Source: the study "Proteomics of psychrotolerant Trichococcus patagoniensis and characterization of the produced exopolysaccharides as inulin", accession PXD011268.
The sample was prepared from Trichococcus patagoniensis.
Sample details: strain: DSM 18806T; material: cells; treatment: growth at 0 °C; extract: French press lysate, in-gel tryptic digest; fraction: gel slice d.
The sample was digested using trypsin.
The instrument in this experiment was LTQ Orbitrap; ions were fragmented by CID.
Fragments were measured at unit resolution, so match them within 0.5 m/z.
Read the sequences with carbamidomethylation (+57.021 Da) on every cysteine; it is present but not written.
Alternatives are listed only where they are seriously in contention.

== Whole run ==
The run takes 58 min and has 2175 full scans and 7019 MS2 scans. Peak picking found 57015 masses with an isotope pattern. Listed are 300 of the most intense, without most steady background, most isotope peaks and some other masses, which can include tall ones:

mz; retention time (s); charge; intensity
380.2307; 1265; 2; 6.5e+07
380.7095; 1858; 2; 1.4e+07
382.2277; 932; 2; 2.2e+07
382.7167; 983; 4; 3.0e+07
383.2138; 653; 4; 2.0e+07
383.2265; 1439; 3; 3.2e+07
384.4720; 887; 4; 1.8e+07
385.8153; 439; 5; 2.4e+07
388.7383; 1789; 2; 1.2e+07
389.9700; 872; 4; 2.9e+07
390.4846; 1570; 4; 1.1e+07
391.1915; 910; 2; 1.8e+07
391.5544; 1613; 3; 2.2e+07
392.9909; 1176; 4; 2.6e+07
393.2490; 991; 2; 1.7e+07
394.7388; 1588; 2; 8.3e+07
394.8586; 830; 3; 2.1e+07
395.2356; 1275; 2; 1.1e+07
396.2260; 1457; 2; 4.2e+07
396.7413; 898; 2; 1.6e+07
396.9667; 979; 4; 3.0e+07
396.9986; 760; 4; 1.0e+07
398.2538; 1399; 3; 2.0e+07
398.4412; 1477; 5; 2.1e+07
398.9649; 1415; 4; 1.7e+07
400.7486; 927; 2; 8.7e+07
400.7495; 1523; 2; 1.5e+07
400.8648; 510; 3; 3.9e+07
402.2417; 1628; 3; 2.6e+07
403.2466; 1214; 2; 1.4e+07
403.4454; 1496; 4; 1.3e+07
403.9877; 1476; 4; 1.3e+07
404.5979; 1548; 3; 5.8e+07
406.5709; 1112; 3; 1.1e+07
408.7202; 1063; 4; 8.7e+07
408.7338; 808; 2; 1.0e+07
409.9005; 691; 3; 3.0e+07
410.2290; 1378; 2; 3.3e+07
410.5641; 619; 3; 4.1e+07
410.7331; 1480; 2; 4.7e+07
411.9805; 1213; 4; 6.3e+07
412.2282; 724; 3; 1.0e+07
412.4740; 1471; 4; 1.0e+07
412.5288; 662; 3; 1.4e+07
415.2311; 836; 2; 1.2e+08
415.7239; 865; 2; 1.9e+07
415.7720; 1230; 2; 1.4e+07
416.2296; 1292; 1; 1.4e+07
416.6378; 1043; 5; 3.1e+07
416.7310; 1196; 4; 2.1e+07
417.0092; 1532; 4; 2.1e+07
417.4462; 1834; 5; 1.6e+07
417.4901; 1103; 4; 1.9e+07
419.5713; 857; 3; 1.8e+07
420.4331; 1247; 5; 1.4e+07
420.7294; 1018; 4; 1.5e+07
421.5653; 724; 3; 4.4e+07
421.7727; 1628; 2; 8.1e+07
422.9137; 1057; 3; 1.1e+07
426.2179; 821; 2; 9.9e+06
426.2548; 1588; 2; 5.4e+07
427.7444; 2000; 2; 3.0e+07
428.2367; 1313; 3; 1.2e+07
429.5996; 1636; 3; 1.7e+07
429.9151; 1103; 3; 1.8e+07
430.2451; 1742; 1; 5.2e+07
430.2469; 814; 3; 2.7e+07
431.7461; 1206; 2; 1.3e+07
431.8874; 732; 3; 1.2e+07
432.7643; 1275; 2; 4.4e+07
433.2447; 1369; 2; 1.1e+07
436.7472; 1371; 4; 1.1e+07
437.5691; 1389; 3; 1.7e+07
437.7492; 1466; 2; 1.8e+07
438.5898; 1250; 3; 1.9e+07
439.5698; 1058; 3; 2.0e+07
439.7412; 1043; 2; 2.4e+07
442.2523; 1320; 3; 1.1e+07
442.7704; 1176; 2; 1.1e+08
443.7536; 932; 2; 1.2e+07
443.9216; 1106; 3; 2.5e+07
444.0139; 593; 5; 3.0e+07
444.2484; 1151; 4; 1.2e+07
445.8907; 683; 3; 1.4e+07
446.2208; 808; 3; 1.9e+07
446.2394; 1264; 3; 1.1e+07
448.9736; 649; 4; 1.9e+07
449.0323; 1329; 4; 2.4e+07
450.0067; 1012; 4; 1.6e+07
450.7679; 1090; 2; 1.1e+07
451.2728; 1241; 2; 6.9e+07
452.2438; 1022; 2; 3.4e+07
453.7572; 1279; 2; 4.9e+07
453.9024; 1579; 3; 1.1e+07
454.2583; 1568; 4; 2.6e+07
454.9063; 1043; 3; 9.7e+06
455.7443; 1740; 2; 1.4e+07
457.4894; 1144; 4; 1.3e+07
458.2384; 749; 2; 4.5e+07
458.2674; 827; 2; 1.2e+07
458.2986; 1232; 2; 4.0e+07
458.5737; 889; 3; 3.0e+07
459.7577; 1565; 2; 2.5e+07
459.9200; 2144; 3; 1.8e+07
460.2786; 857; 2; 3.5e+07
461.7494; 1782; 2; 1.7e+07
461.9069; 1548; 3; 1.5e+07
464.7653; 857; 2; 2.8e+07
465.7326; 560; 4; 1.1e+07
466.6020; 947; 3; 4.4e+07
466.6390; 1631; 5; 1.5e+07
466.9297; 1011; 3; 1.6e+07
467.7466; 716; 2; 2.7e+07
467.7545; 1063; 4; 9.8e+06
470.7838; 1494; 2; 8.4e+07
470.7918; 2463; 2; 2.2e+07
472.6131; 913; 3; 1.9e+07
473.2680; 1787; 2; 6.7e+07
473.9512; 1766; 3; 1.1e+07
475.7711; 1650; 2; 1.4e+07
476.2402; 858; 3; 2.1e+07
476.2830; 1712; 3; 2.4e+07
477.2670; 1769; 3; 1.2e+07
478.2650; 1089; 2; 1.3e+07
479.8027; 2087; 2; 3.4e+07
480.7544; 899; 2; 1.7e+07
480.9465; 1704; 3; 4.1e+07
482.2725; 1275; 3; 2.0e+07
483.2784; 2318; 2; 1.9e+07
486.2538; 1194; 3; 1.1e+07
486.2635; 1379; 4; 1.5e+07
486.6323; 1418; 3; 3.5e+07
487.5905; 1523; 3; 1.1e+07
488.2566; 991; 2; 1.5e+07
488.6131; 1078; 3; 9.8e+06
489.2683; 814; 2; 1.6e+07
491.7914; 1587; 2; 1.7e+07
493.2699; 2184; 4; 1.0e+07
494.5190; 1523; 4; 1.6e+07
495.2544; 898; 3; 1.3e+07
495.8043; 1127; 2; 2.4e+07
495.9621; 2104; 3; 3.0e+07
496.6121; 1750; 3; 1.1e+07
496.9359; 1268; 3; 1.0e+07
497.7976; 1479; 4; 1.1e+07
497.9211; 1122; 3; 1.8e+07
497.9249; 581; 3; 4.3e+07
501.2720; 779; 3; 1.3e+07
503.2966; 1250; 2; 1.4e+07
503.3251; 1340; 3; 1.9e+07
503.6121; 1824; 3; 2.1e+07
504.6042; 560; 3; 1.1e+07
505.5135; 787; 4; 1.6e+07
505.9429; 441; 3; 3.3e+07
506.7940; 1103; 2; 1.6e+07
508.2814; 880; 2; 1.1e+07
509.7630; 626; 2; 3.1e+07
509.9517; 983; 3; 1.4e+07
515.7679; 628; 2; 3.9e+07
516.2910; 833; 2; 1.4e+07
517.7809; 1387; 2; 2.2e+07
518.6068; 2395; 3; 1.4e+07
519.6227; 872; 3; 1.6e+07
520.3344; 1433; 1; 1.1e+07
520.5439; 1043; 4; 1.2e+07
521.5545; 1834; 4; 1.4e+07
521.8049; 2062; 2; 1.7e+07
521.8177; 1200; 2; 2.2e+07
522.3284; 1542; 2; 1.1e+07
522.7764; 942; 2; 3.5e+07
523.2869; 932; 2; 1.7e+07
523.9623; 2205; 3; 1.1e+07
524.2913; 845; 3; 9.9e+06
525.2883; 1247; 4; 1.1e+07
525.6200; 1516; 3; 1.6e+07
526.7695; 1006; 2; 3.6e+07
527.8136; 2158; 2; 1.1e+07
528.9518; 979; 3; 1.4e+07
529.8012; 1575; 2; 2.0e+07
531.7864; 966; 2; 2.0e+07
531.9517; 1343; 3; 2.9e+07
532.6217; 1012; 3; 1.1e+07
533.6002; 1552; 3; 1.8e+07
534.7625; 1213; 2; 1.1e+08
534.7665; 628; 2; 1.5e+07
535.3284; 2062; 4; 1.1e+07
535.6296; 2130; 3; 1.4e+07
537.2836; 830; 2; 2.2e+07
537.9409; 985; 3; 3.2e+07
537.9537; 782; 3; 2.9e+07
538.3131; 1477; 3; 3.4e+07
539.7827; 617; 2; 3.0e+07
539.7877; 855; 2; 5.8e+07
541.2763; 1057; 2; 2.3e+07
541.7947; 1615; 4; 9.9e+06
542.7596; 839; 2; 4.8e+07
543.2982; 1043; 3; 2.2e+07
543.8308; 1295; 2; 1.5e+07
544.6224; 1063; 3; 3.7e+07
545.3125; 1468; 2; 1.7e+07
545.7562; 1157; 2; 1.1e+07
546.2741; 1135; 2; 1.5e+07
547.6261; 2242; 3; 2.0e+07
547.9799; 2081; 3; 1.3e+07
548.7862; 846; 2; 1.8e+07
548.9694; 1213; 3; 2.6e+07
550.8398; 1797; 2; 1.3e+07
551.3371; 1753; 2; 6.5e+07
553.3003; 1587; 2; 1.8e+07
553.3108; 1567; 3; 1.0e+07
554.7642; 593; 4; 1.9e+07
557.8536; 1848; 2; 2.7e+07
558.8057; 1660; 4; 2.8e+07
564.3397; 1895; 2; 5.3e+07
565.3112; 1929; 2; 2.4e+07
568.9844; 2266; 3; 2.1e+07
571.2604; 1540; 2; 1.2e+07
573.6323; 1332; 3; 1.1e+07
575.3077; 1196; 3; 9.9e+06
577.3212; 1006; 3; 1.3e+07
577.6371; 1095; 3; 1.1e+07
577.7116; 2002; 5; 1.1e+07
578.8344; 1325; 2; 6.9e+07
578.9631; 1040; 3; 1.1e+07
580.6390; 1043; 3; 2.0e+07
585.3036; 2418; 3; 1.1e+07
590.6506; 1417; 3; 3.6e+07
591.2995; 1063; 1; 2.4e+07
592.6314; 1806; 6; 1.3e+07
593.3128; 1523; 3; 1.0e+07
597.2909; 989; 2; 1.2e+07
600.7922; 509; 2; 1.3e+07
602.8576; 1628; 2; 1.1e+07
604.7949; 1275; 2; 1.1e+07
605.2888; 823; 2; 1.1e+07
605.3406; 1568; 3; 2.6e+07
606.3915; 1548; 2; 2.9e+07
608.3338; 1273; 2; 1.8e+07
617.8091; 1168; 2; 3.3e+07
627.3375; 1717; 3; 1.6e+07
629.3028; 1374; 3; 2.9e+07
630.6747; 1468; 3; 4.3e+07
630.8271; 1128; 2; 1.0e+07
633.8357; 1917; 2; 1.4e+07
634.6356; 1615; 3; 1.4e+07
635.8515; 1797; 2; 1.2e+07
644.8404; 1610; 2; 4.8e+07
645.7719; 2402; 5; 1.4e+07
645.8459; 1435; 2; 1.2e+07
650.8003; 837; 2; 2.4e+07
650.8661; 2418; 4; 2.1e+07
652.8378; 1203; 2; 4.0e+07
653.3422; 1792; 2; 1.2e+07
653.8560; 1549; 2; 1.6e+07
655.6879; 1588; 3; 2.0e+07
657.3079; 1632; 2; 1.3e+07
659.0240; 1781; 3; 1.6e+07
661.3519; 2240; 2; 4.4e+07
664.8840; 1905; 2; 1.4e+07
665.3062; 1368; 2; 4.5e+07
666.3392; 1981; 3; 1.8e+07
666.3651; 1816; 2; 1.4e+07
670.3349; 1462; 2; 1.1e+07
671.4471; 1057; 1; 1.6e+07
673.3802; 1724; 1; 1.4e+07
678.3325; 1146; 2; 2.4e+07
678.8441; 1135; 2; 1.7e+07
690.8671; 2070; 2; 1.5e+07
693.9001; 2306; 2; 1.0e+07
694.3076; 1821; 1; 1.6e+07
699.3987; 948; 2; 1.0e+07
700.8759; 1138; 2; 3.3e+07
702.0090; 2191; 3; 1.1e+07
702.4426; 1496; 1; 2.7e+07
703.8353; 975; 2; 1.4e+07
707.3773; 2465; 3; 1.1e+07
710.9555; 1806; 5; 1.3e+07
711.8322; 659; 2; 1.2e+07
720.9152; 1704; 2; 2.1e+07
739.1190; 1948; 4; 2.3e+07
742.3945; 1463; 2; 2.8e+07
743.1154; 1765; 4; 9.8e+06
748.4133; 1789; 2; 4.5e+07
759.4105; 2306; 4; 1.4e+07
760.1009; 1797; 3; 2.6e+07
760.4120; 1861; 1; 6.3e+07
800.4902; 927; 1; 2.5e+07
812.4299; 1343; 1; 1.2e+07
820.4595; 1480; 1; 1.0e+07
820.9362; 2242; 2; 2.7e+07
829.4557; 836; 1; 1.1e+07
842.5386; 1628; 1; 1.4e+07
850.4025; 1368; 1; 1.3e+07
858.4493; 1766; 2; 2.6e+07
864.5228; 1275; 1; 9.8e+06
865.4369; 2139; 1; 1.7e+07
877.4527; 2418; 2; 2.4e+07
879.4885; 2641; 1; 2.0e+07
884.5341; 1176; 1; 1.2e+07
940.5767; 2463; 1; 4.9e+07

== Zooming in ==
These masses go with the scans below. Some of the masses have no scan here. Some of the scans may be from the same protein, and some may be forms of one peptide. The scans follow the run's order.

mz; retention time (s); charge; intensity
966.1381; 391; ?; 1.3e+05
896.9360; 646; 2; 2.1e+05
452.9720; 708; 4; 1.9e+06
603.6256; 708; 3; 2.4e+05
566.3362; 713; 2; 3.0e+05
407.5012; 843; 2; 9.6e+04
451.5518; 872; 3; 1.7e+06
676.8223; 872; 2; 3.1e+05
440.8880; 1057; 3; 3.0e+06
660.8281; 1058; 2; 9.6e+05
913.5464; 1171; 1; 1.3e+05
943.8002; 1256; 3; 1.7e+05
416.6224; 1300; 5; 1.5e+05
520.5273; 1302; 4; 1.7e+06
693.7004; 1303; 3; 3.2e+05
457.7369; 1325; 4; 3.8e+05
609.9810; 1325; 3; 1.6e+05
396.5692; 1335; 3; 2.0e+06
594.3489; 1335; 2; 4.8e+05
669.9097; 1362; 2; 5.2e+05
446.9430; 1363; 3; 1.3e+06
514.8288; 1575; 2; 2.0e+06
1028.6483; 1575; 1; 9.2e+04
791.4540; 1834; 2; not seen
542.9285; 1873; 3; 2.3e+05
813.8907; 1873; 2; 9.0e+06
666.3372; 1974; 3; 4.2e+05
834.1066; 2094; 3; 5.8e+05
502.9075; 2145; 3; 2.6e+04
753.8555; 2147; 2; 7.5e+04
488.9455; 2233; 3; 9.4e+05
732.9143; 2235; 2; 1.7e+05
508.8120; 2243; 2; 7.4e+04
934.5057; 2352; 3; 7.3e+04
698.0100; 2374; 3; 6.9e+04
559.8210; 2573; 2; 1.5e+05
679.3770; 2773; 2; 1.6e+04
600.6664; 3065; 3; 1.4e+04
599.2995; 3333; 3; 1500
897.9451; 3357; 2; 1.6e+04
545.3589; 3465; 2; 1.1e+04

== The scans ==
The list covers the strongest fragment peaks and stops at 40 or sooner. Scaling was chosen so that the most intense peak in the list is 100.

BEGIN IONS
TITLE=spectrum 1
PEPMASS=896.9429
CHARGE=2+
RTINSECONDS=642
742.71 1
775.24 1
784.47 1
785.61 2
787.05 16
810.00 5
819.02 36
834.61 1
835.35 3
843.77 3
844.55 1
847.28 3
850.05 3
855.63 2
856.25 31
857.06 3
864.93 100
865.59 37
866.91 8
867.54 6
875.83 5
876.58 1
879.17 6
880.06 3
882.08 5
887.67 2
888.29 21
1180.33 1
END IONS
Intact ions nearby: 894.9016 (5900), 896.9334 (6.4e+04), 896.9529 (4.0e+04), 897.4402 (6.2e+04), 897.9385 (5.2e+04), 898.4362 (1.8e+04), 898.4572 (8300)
Shortlist:
* YHRRPGSM(ox)GAASFPSR, 60%
From: Large ribosomal subunit protein uL3 (rplC, A0A2T5IPA3), if the peptide is right
Assignments: no assignments

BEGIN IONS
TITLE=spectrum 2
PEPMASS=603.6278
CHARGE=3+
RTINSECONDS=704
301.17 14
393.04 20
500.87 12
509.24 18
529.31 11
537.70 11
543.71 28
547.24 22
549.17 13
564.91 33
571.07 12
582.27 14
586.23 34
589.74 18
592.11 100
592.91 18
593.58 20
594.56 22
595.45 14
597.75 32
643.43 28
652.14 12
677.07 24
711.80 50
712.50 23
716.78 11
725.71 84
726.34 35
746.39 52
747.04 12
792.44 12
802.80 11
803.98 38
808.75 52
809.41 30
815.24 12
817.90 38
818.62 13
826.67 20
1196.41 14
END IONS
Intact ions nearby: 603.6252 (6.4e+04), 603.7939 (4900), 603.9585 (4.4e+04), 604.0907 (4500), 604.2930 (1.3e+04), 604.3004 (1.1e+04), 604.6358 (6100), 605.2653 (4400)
Shortlist:
* YHRRPGSM(diox)GAASFPSR, 85%
From: Large ribosomal subunit protein uL3 (rplC, A0A2T5IPA3)
Assignments:
ion	m/z
b2	301.17
b8++	509.24
b9++	537.70
y12-H2O++	589.74
precursor-H2O+++	597.75
b12-H2O++	643.43
b12++	652.14
y13++	677.07
b13-H2O++	716.78
b13++	725.71
y8	792.44
b15++	817.90
y12	1196.41

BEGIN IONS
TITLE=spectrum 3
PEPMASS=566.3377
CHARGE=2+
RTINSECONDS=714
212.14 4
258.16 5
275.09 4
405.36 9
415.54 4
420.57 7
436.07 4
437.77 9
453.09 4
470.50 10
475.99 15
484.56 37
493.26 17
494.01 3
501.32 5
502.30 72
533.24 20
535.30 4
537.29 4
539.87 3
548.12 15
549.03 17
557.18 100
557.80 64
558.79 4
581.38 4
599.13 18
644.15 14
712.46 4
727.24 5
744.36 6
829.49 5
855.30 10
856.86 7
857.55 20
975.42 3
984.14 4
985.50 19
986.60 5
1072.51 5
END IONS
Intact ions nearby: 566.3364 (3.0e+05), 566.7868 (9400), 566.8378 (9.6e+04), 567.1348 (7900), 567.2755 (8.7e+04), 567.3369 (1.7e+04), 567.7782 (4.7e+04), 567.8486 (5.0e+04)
Shortlist:
* RTFKPNLQK, 99%
From: Large ribosomal subunit protein bL28 (rpmB, A0A2T5IAH3)
Assignments:
ion	m/z
y2	275.09
b3	405.36
y7++	437.77
b8++	493.26
y4	502.30
b4	533.24
precursor-H2O++	557.18
y5-H2O	581.38
y5	599.13
b6	744.36
a7	829.49
b7	857.55
y8	975.42
b8	985.50
b8 isotope	986.60

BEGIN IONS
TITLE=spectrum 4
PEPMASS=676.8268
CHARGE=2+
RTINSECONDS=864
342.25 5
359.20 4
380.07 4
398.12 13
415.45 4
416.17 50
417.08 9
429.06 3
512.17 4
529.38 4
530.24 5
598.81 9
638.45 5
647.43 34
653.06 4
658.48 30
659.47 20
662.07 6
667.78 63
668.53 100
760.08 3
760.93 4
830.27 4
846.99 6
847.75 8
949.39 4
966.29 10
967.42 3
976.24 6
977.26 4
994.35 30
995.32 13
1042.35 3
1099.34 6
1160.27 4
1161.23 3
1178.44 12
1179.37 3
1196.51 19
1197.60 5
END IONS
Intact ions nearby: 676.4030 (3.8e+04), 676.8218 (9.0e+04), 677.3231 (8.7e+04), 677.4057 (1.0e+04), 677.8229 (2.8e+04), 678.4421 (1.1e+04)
Shortlist:
* RPGSM(diox)GAASFPSR, 50%
From: Large ribosomal subunit protein uL3 (rplC, A0A2T5IPA3), if the peptide is right
Assignments:
ion	m/z
y3	359.20
b4-H2O	380.07
b4	398.12
y12++	598.81
precursor-H2O++	667.78
b8	760.08
b9-NH3	830.27
a10	966.29
b10-H2O	976.24
b10	994.35
b10 isotope	995.32
y10	1042.35
y11	1099.34
b12	1178.44
y12	1196.51
y12 isotope	1197.60

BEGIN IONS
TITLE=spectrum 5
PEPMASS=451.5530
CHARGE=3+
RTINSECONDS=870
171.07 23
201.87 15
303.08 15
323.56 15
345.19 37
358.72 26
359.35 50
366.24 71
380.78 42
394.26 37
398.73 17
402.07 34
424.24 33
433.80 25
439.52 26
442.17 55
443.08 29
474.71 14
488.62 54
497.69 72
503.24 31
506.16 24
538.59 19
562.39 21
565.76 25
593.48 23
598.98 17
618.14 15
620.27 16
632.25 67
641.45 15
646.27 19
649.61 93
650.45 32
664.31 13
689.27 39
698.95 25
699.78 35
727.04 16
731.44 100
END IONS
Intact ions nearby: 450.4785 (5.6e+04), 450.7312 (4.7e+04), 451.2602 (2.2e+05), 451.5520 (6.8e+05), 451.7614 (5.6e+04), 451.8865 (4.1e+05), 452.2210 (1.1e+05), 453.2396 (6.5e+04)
Shortlist:
* RPGSM(diox)GAASFPSR, 80%
From: Large ribosomal subunit protein uL3 (rplC, A0A2T5IPA3), if the peptide is right
Assignments:
ion	m/z
b7++	345.19
y3	359.35
b8++	380.78
b9++	424.24
b10++	497.69
y4	506.16
y5	593.48
y12++	598.98
b6	618.14
y6	664.31
b7	689.27

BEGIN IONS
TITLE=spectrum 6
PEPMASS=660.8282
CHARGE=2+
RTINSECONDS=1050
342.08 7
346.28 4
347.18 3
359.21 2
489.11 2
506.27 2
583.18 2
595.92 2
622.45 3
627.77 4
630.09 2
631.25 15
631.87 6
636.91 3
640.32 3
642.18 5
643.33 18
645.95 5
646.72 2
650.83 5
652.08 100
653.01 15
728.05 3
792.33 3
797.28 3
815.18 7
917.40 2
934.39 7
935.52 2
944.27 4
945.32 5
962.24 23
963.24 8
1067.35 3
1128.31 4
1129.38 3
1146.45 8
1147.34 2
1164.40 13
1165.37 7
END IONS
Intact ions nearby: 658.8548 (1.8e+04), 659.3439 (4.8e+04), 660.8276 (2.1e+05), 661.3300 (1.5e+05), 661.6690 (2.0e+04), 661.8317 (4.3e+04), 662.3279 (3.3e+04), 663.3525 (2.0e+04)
Shortlist:
* RPGSMGAASFPSR, 99%
From: Large ribosomal subunit protein uL3 (rplC, A0A2T5IPA3)
Assignments:
ion	m/z
y3-NH3	342.08
y4-NH3	489.11
precursor-H2O++	652.08
b8	728.05
y8	792.33
b9-H2O	797.28
b9	815.18
b10-H2O	944.27
b10-NH3	945.32
b10	962.24
b10 isotope	963.24
y11	1067.35
b12-H2O	1128.31
y12	1164.40
y12 isotope	1165.37

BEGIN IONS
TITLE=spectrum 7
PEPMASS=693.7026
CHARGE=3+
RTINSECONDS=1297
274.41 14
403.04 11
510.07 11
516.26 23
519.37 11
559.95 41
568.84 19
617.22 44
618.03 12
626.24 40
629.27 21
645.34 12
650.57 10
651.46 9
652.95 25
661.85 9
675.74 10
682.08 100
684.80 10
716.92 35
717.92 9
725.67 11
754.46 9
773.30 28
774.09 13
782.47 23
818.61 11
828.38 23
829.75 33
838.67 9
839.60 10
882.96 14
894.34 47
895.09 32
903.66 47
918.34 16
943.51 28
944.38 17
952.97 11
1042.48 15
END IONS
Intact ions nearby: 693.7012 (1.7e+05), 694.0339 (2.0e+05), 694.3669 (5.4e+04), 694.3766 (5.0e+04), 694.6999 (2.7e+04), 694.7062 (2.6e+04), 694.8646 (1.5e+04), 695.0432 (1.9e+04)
Shortlist:
* ENAEKKHAEVDAQLIEVR, 99%
From: ATP synthase subunit b (atpF, A0A2T5IN75)
Assignments:
ion	m/z
y3	403.04
y4	516.26
b9++	519.37
b15+++ or b10-H2O++	559.95
b10++	568.84
b11-H2O++	617.22
b11++	626.24
y5	629.27
b12-H2O++	652.95
b12++	661.85
b13-H2O++	716.92
b13++	725.67
y13++	754.46
b14-H2O++	773.30
b14++	782.47
y14++	818.61
y7	828.38
y15++	882.96
b16-H2O++	894.34
b16++	903.66
y16++	918.34
y8	943.51
y8 isotope	944.38
b17++	952.97
y9	1042.48

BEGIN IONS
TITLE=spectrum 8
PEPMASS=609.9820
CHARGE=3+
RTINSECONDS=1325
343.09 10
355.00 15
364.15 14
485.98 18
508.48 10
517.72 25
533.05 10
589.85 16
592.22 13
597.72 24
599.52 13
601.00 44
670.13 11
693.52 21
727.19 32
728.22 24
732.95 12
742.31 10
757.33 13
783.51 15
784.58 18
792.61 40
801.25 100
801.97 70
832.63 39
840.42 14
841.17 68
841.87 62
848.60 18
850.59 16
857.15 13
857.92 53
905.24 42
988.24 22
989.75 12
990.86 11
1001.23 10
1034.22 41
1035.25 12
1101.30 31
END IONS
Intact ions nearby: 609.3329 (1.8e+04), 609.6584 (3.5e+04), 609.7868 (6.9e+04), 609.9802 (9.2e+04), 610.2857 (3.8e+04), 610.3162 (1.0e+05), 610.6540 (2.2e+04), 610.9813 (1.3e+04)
Shortlist:
* ILTDREEMIHTNIDK, 99%
From: ATP synthase subunit b (atpF, A0A2T5IN75)
Assignments:
ion	m/z
y6++	364.15
b11++	670.13
y11++	693.52
y6	727.19
y13++	801.25
y7	840.42
b14++	841.17
b7	857.15
y14++	857.92
b8	988.24
b9	1101.30

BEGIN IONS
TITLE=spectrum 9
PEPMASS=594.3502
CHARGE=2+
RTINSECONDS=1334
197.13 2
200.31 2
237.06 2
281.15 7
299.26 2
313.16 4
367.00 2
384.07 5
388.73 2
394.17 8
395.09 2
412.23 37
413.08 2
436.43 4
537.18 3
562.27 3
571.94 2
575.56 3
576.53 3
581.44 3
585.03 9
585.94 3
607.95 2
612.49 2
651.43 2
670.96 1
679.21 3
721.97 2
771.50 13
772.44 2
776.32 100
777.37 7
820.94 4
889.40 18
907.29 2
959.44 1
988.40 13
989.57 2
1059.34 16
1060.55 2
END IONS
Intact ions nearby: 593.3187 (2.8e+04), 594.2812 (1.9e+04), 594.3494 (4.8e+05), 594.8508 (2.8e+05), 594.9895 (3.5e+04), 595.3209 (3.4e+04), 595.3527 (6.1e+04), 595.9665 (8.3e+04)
Shortlist:
* KAVIPAAGFGTR, 99%
From: UTP--glucose-1-phosphate uridylyltransferase (C8U37_106133, A0A2T5IMF1)
Assignments:
ion	m/z
b3-H2O	281.15
b3	299.26
a4	384.07
b4-H2O	394.17
b4	412.23
b4 isotope	413.08
y5	537.18
b6-H2O	562.27
precursor-H2O++	585.03
b7	651.43
y7	679.21
y8	776.32
y8 isotope	777.37
y9	889.40
y10	988.40
y10 isotope	989.57
y11	1059.34

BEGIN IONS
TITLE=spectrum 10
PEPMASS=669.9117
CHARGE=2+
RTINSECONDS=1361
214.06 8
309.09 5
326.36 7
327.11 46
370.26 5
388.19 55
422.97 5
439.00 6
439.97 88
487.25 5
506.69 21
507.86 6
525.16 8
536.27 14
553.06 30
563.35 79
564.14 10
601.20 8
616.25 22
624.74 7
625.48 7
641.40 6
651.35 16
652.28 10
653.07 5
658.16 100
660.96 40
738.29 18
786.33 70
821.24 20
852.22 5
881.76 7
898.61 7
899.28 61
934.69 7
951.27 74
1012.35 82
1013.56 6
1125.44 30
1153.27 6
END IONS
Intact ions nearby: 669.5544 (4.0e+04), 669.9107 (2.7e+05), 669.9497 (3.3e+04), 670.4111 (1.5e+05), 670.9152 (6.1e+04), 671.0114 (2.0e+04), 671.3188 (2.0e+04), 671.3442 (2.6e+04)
Shortlist:
* NVILIKGNVPGSK, 99%
From: Large ribosomal subunit protein uL3 (rplC, A0A2T5IPA3)
Assignments:
ion	m/z
b2	214.06
b3-H2O	309.09
b3	327.11
y4	388.19
b4-NH3	422.97
b4	439.97
y5	487.25
y10++	506.69
a5	525.16
b5-NH3	536.27
b5	553.06
y11++	563.35
y6	601.20
y7	658.16
precursor-H2O++	660.96
b7	738.29
y8	786.33
b8	852.22
y9	899.28
b9	951.27
y10	1012.35
y11	1125.44

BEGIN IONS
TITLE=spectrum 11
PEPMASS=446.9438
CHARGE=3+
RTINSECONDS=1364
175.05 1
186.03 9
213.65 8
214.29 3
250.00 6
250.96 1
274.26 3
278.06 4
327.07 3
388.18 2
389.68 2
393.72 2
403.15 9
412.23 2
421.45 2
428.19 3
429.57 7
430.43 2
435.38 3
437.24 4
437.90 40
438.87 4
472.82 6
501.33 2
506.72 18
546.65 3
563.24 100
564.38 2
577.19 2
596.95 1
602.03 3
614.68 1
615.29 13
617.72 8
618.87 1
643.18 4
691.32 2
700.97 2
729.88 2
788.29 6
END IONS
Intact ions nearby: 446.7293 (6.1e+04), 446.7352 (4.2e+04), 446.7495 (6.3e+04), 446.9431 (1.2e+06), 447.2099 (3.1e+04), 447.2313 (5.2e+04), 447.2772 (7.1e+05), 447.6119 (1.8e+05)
The same neutral mass as scan 10, in a different charge state and at about the same time. Recurring here: that scan's b3, y4, y10++ and y11++.
Shortlist:
* NVILIKGNVPGSK, 90%
From: Large ribosomal subunit protein uL3 (rplC, A0A2T5IPA3)
Assignments:
ion	m/z
a2	186.03
b3	327.07
y4	388.18
y8++	393.72
y12-H2O+++	403.15
y10++	506.72
y11++	563.24

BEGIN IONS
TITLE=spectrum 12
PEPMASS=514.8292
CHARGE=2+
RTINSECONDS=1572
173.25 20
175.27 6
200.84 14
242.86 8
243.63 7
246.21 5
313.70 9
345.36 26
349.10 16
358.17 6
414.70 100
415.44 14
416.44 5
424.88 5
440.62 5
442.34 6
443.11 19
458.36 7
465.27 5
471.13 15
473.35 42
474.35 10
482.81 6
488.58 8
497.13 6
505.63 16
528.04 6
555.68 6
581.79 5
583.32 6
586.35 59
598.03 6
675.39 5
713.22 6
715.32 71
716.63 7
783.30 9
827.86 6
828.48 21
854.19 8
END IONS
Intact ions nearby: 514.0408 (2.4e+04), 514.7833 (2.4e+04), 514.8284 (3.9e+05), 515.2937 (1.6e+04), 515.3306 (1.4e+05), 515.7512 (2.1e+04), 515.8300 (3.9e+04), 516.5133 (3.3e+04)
Shortlist:
* SLIEIKVAR, 99%
From: Large ribosomal subunit protein uL3 (rplC, A0A2T5IPA3)
Assignments:
ion	m/z
a2	173.25
b2	200.84
y2	246.21
y3	345.36
y6-H2O++	349.10
y6++	358.17
y7++	414.70
b4	443.11
y8++	471.13
y4	473.35
y4 isotope	474.35
precursor-H2O++	505.63
y5	586.35
y6	715.32
b7	783.30
y7	828.48

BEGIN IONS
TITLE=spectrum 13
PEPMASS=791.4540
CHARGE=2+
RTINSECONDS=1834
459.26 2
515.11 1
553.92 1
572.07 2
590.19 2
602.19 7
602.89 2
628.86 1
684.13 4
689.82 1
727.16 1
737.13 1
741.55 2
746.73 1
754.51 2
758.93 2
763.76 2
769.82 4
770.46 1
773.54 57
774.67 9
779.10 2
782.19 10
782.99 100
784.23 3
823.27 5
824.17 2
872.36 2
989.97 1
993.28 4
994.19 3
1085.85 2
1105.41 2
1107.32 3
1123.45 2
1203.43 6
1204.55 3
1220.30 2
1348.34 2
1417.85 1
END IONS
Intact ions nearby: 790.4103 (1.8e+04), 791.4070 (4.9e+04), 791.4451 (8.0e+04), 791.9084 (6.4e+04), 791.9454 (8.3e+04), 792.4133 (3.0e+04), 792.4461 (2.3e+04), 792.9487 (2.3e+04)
Shortlist:
* QSYPLGLGHAVLQAK, 90%
From: UTP--glucose-1-phosphate uridylyltransferase (C8U37_106133, A0A2T5IMF1)
Assignments:
ion	m/z
y12++	602.19
precursor-H2O++	782.19
y8	823.27
y8 isotope	824.17
y10	993.28
y10 isotope	994.19
b11	1123.45
y12	1203.43
y12 isotope	1204.55

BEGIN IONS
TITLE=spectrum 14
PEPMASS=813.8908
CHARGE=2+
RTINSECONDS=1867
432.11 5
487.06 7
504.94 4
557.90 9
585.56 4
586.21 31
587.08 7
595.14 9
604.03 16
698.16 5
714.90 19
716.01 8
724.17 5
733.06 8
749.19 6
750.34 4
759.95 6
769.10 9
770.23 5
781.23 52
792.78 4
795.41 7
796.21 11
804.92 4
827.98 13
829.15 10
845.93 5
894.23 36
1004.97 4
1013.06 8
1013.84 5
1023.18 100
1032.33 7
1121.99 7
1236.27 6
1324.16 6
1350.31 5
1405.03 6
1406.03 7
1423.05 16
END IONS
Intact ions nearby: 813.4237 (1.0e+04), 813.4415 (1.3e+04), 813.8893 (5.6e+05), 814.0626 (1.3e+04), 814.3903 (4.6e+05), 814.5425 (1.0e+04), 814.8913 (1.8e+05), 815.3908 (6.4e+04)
Shortlist:
* EFNNVELGEYEVGK, 99%
From: Large ribosomal subunit protein uL3 (rplC, A0A2T5IPA3)
Assignments:
ion	m/z
y4	432.11
b4-H2O	487.06
b4	504.94
b5-H2O	586.21
y5	595.14
b5	604.03
b6-H2O	714.90
y6	724.17
b6	733.06
y13++	749.19
y7	781.23
b7-H2O	827.98
y8	894.23
y9	1023.18
b9	1032.33
y11	1236.27
b11	1324.16
y12	1350.31

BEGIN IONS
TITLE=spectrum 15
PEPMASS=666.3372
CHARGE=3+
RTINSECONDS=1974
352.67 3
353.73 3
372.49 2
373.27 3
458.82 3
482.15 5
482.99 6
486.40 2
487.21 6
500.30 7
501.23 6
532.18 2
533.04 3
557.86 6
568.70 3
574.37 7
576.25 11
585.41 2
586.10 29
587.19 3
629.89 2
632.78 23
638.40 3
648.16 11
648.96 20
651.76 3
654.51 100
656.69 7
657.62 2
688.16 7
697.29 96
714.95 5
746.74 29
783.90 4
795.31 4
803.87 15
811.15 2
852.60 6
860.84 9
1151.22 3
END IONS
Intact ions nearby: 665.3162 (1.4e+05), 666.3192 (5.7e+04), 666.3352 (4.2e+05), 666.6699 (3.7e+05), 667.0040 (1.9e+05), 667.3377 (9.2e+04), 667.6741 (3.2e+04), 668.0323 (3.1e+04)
Shortlist:
* EFNNVELGEYEVGKEIK, 99%
From: Large ribosomal subunit protein uL3 (rplC, A0A2T5IPA3)
Assignments:
ion	m/z
b4-H2O	487.21
y4-NH3	500.30
y5	574.37
y10++ or a5	576.25
b5-H2O	586.10
y11++	632.78
y12++	697.29
y13++	746.74
y14++	803.87

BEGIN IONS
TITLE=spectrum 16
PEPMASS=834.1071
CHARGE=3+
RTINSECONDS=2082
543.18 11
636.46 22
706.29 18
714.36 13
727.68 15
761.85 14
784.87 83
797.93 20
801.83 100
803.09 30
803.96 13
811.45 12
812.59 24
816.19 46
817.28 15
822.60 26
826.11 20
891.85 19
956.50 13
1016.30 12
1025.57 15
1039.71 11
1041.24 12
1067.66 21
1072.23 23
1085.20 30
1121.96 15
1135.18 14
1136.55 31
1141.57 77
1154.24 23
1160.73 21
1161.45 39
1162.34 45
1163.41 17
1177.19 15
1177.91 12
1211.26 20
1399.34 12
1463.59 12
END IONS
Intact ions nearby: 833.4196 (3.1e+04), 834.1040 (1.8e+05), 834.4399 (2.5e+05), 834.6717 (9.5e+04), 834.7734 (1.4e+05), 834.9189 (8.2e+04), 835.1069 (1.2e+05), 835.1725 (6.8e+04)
Shortlist: no peptide assigned

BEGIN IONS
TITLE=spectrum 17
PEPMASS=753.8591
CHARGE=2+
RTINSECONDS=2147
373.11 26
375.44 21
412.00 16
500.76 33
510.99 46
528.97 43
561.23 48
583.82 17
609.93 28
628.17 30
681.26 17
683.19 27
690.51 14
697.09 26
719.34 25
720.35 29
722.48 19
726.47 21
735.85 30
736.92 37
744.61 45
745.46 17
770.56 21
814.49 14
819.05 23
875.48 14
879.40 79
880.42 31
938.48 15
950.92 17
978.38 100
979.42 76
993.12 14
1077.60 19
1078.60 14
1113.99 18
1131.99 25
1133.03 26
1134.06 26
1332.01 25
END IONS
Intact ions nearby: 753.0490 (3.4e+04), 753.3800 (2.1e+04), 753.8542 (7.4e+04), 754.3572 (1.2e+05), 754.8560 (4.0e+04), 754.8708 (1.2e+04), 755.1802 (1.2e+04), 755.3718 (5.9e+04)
Shortlist:
* SGLDGVVCSAWEAR, 99%
From: Orotidine 5'-phosphate decarboxylase (pyrF, A0A2T5IL24)
Assignments:
ion	m/z
b4	373.11
b5-H2O	412.00
b6	528.97
y4	561.23
b7	628.17
y6	719.34
precursor-H2O++	744.61
b9	875.48
y7	879.40
y7 isotope	880.42
y8	978.38
y8 isotope	979.42
y9	1077.60
y9 isotope	1078.60

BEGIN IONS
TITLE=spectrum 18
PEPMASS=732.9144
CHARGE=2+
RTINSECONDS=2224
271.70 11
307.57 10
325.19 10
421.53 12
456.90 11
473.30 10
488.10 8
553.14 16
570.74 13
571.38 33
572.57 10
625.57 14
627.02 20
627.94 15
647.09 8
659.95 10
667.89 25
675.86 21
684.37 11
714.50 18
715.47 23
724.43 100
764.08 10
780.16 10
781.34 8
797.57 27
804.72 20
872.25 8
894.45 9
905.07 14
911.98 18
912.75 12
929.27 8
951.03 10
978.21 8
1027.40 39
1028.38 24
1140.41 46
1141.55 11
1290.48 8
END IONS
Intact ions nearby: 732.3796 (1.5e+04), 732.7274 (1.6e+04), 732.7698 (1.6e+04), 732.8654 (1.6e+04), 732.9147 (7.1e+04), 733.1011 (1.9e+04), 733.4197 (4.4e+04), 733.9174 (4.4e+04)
Shortlist:
* NPLIDDIIGNKPR, 99%
From: Ribosome biogenesis GTPase A (C8U37_10814, A0A2T5IKU9)
Assignments:
ion	m/z
b3	325.19
y8++	456.90
b5	553.14
y10++	570.74
y5	571.38
y5 isotope	572.57
y12++	675.86
y6	684.37
y7	797.57
b8	894.45
y9	1027.40
y9 isotope	1028.38
y10	1140.41
y10 isotope	1141.55
b12	1290.48

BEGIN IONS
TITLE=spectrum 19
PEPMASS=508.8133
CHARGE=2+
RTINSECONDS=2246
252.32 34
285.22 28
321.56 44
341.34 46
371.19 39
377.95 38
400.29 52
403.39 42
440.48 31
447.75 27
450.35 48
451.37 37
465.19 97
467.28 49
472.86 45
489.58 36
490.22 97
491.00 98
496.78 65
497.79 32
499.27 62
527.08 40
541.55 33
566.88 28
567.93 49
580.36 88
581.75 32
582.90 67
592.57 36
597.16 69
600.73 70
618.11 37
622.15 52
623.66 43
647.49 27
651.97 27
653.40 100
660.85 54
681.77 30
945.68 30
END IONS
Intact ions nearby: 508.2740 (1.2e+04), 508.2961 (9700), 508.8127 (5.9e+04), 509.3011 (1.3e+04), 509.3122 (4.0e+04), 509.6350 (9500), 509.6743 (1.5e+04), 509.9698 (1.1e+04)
Shortlist: unassigned

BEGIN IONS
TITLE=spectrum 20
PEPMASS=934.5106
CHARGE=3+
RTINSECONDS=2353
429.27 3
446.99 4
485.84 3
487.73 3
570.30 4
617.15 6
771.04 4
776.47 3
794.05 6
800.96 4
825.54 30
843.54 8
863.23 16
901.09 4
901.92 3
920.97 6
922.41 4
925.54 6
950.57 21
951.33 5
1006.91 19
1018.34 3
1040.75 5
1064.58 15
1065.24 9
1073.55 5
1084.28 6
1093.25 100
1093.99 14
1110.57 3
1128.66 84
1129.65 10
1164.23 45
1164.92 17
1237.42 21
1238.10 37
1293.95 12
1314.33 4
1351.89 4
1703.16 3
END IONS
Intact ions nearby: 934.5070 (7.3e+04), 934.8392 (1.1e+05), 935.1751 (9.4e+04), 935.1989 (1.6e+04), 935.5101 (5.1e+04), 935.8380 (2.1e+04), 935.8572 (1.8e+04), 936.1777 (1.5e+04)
Shortlist:
* VDIFAAGDIVDVTGTTKGHGFQGVIKR, 99%
From: Large ribosomal subunit protein uL3 (rplC, A0A2T5IPA3)
Assignments:
ion	m/z
b6	617.15
y23+++	776.47
y15++	794.05
y24+++	825.54
y25+++	863.23
y17++	901.09
y18++	950.57
y19++	1006.91
y20++	1064.58
y21-H2O++	1084.28
y21++	1093.25
y22++	1128.66
y23++	1164.23
y24++	1238.10
y25++	1293.95
b26++	1314.33
y26++	1351.89

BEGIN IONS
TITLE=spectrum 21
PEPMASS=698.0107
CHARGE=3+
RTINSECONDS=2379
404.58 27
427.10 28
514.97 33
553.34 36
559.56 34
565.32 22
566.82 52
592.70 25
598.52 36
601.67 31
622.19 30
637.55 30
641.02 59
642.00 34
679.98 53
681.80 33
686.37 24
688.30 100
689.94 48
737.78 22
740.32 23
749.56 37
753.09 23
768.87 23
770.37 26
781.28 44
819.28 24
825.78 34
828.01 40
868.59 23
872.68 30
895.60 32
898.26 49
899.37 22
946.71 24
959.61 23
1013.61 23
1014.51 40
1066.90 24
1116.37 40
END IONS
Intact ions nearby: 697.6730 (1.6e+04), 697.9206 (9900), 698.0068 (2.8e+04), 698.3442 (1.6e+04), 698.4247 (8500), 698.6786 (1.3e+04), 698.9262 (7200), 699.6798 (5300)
Shortlist: none found

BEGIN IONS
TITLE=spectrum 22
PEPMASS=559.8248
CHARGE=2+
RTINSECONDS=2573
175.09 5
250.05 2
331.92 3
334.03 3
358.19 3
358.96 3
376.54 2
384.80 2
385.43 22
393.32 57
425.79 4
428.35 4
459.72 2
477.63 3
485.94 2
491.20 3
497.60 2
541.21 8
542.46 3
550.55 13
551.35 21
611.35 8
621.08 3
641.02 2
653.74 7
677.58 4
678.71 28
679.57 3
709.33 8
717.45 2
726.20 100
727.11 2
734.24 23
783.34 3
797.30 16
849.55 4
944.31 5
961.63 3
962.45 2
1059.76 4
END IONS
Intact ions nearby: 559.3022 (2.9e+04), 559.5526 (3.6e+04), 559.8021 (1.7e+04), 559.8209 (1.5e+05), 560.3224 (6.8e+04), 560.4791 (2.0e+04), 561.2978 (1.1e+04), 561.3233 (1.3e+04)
Shortlist:
* RLDILDAFR, 99%
From: DNA-directed RNA polymerase subunit beta' (rpoC, A0A2T5IJC0)
Assignments:
ion	m/z
y1	175.09
b3	385.43
y3	393.32
y4-NH3	491.20
precursor-H2O++	550.55
b5	611.35
b6-NH3	709.33
y6-NH3	717.45
b6	726.20
b6 isotope	727.11
y6	734.24
b7	797.30
y7	849.55

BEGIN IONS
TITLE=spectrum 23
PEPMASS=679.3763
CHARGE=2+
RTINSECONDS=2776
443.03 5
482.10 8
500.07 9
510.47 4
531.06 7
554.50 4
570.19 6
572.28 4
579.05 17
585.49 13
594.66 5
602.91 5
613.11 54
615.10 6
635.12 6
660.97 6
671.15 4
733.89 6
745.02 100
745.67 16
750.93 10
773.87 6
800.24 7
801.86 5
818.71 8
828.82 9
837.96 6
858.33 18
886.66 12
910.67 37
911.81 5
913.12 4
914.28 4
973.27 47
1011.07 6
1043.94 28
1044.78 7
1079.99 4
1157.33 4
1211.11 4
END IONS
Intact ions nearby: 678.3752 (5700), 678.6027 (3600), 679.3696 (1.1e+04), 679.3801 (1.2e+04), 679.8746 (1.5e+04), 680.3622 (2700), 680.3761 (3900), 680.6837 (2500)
Shortlist:
* SLLADIPDWTVK, 99%
From: Peptidase C39-like protein (C8U37_10557, A0A2T5IMZ4)
Assignments:
ion	m/z
b5-H2O	482.10
b5	500.07
y10++	579.05
b6	613.11
y6	745.02
y7	858.33
y8	973.27
y10	1157.33

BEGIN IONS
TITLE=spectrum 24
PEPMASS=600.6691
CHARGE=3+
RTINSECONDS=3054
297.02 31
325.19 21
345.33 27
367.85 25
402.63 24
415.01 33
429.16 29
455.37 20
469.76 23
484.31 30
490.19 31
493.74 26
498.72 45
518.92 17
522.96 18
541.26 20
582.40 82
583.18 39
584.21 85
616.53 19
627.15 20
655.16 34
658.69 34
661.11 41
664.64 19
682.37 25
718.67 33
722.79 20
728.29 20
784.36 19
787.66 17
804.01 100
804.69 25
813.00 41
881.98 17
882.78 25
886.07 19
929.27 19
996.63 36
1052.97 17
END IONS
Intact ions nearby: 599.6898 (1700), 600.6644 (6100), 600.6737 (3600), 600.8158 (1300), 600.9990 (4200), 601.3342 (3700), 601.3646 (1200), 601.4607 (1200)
Shortlist:
* GKNELLELVQETTGLR, 90%
From: UTP--glucose-1-phosphate uridylyltransferase (C8U37_106133, A0A2T5IMF1)
Assignments:
ion	m/z
y3	345.33
y7++	402.63
b4	429.16
b9++	498.72
b6	655.16
b13++	728.29
b7	784.36
b15-H2O++ or y7	804.69
b9	996.63

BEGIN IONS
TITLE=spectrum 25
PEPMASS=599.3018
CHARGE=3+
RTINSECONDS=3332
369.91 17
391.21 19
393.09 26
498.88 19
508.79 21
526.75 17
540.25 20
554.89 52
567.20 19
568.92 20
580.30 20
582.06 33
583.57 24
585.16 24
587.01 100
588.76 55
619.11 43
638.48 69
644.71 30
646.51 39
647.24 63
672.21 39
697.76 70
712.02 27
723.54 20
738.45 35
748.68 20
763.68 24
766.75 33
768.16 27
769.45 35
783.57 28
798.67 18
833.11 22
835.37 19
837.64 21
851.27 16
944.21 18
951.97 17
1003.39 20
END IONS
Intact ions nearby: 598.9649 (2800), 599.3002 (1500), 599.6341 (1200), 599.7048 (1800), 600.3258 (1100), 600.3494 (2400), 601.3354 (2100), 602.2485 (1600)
Shortlist:
* DFEGAVPDLLM(ox)ELTTK selected as M+1, 75%
From: Ribosome biogenesis GTPase A (C8U37_10814, A0A2T5IKU9), if the peptide is right
Assignments:
ion	m/z
y6++	369.91
y9++	540.25
y10++	588.76
b6	619.11
y11++	638.48
y6	738.45
y14++	766.75
y7	851.27

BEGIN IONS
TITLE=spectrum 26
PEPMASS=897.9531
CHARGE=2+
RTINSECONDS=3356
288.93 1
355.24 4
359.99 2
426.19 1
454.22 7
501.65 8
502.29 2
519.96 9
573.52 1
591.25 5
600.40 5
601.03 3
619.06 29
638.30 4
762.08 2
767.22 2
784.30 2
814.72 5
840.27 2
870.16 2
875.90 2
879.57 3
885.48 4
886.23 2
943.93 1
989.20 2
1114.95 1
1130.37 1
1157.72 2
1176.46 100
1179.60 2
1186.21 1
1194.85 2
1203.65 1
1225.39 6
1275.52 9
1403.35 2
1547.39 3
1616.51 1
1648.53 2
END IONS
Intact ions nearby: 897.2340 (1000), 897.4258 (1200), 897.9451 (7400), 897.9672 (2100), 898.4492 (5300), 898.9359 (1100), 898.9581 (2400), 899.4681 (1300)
Shortlist:
* DFEGAVPDLLM(ox)ELTTK, 99%
From: Ribosome biogenesis GTPase A (C8U37_10814, A0A2T5IKU9)
Assignments:
ion	m/z
b5	519.96
b6-H2O	601.03
b6	619.06
y11++	638.30
y10	1176.46
y11	1275.52
b14	1547.39

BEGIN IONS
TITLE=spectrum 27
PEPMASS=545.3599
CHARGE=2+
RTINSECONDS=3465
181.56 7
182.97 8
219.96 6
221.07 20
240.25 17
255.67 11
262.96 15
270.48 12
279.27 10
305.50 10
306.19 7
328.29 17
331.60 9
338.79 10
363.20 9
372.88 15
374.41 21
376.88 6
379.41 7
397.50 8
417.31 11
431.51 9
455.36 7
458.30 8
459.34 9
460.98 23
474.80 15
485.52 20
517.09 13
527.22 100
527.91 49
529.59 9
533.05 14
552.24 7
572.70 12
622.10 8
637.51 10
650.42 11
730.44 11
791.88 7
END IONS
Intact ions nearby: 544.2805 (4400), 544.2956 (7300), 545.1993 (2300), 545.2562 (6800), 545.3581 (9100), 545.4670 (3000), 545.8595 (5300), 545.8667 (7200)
Shortlist: unassigned

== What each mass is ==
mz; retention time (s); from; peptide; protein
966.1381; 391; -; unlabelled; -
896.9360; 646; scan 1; YHRRPGSM(ox)GAASFPSR (uncertain); rplC, if the peptide is right
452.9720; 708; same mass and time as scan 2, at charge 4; YHRRPGSM(diox)GAASFPSR; rplC
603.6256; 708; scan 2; YHRRPGSM(diox)GAASFPSR; rplC
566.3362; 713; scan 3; RTFKPNLQK; rpmB
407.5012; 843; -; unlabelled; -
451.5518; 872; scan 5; RPGSM(diox)GAASFPSR (uncertain); rplC, if the peptide is right
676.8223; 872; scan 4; RPGSM(diox)GAASFPSR (uncertain); rplC, if the peptide is right
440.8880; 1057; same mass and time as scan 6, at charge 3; RPGSMGAASFPSR; rplC
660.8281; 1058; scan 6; RPGSMGAASFPSR; rplC
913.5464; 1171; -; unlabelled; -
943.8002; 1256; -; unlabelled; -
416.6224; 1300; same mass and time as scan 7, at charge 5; ENAEKKHAEVDAQLIEVR; atpF
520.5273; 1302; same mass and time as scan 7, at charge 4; ENAEKKHAEVDAQLIEVR; atpF
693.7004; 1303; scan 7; ENAEKKHAEVDAQLIEVR; atpF
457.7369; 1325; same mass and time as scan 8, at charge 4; ILTDREEMIHTNIDK; atpF
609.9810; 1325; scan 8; ILTDREEMIHTNIDK; atpF
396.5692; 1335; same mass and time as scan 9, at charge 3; KAVIPAAGFGTR; UTP--glucose-1-phosphate uridylyltransferase (A0A2T5IMF1)
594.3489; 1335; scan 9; KAVIPAAGFGTR; UTP--glucose-1-phosphate uridylyltransferase (A0A2T5IMF1)
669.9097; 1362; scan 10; NVILIKGNVPGSK; rplC
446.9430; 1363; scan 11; NVILIKGNVPGSK; rplC
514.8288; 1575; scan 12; SLIEIKVAR; rplC
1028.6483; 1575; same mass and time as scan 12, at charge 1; SLIEIKVAR; rplC
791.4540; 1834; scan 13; QSYPLGLGHAVLQAK; UTP--glucose-1-phosphate uridylyltransferase (A0A2T5IMF1)
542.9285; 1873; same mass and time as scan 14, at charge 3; EFNNVELGEYEVGK; rplC
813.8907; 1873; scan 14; EFNNVELGEYEVGK; rplC
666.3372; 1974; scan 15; EFNNVELGEYEVGKEIK; rplC
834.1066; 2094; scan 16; unlabelled; -
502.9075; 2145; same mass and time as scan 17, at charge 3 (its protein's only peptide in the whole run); SGLDGVVCSAWEAR; pyrF (rests on one peptide)
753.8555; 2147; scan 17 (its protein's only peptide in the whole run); SGLDGVVCSAWEAR; pyrF (rests on one peptide)
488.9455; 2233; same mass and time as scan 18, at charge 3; NPLIDDIIGNKPR; Ribosome biogenesis GTPase A (A0A2T5IKU9)
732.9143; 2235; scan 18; NPLIDDIIGNKPR; Ribosome biogenesis GTPase A (A0A2T5IKU9)
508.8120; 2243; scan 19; unlabelled; -
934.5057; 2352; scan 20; VDIFAAGDIVDVTGTTKGHGFQGVIKR; rplC
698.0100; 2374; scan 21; unlabelled; -
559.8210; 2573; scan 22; RLDILDAFR; rpoC
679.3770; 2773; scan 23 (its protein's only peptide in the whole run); SLLADIPDWTVK; Peptidase C39-like protein (A0A2T5IMZ4) (rests on one peptide)
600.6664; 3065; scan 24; GKNELLELVQETTGLR; UTP--glucose-1-phosphate uridylyltransferase (A0A2T5IMF1)
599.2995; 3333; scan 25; DFEGAVPDLLM(ox)ELTTK selected as M+1 (uncertain); Ribosome biogenesis GTPase A (A0A2T5IKU9), if the peptide is right
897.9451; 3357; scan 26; DFEGAVPDLLM(ox)ELTTK; Ribosome biogenesis GTPase A (A0A2T5IKU9)
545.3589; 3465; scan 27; unlabelled; -

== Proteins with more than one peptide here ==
- Scans 2, 6, 10, 11, 12, 14, 15 and 20: 7 peptides of Large ribosomal subunit protein uL3 (rplC, A0A2T5IPA3). These scans cover residues 82-125, 139-154, 185-197 and 199-207 of its 212 residues. Scans 1, 4 and 5 may belong here too.
- Scans 7 and 8: 2 peptides of ATP synthase subunit b (atpF, A0A2T5IN75). These scans cover residues 41-55 and 61-78 of its 167 residues.
- Scans 9, 13 and 24: 3 peptides of UTP--glucose-1-phosphate uridylyltransferase (C8U37_106133, A0A2T5IMF1). These scans cover residues 6-17, 82-97 and 103-117 of its 297 residues.
- Scans 18 and 26: 2 peptides of Ribosome biogenesis GTPase A (C8U37_10814, A0A2T5IKU9). These scans cover residues 41-53 and 233-248 of its 292 residues. Scan 25 may belong here too.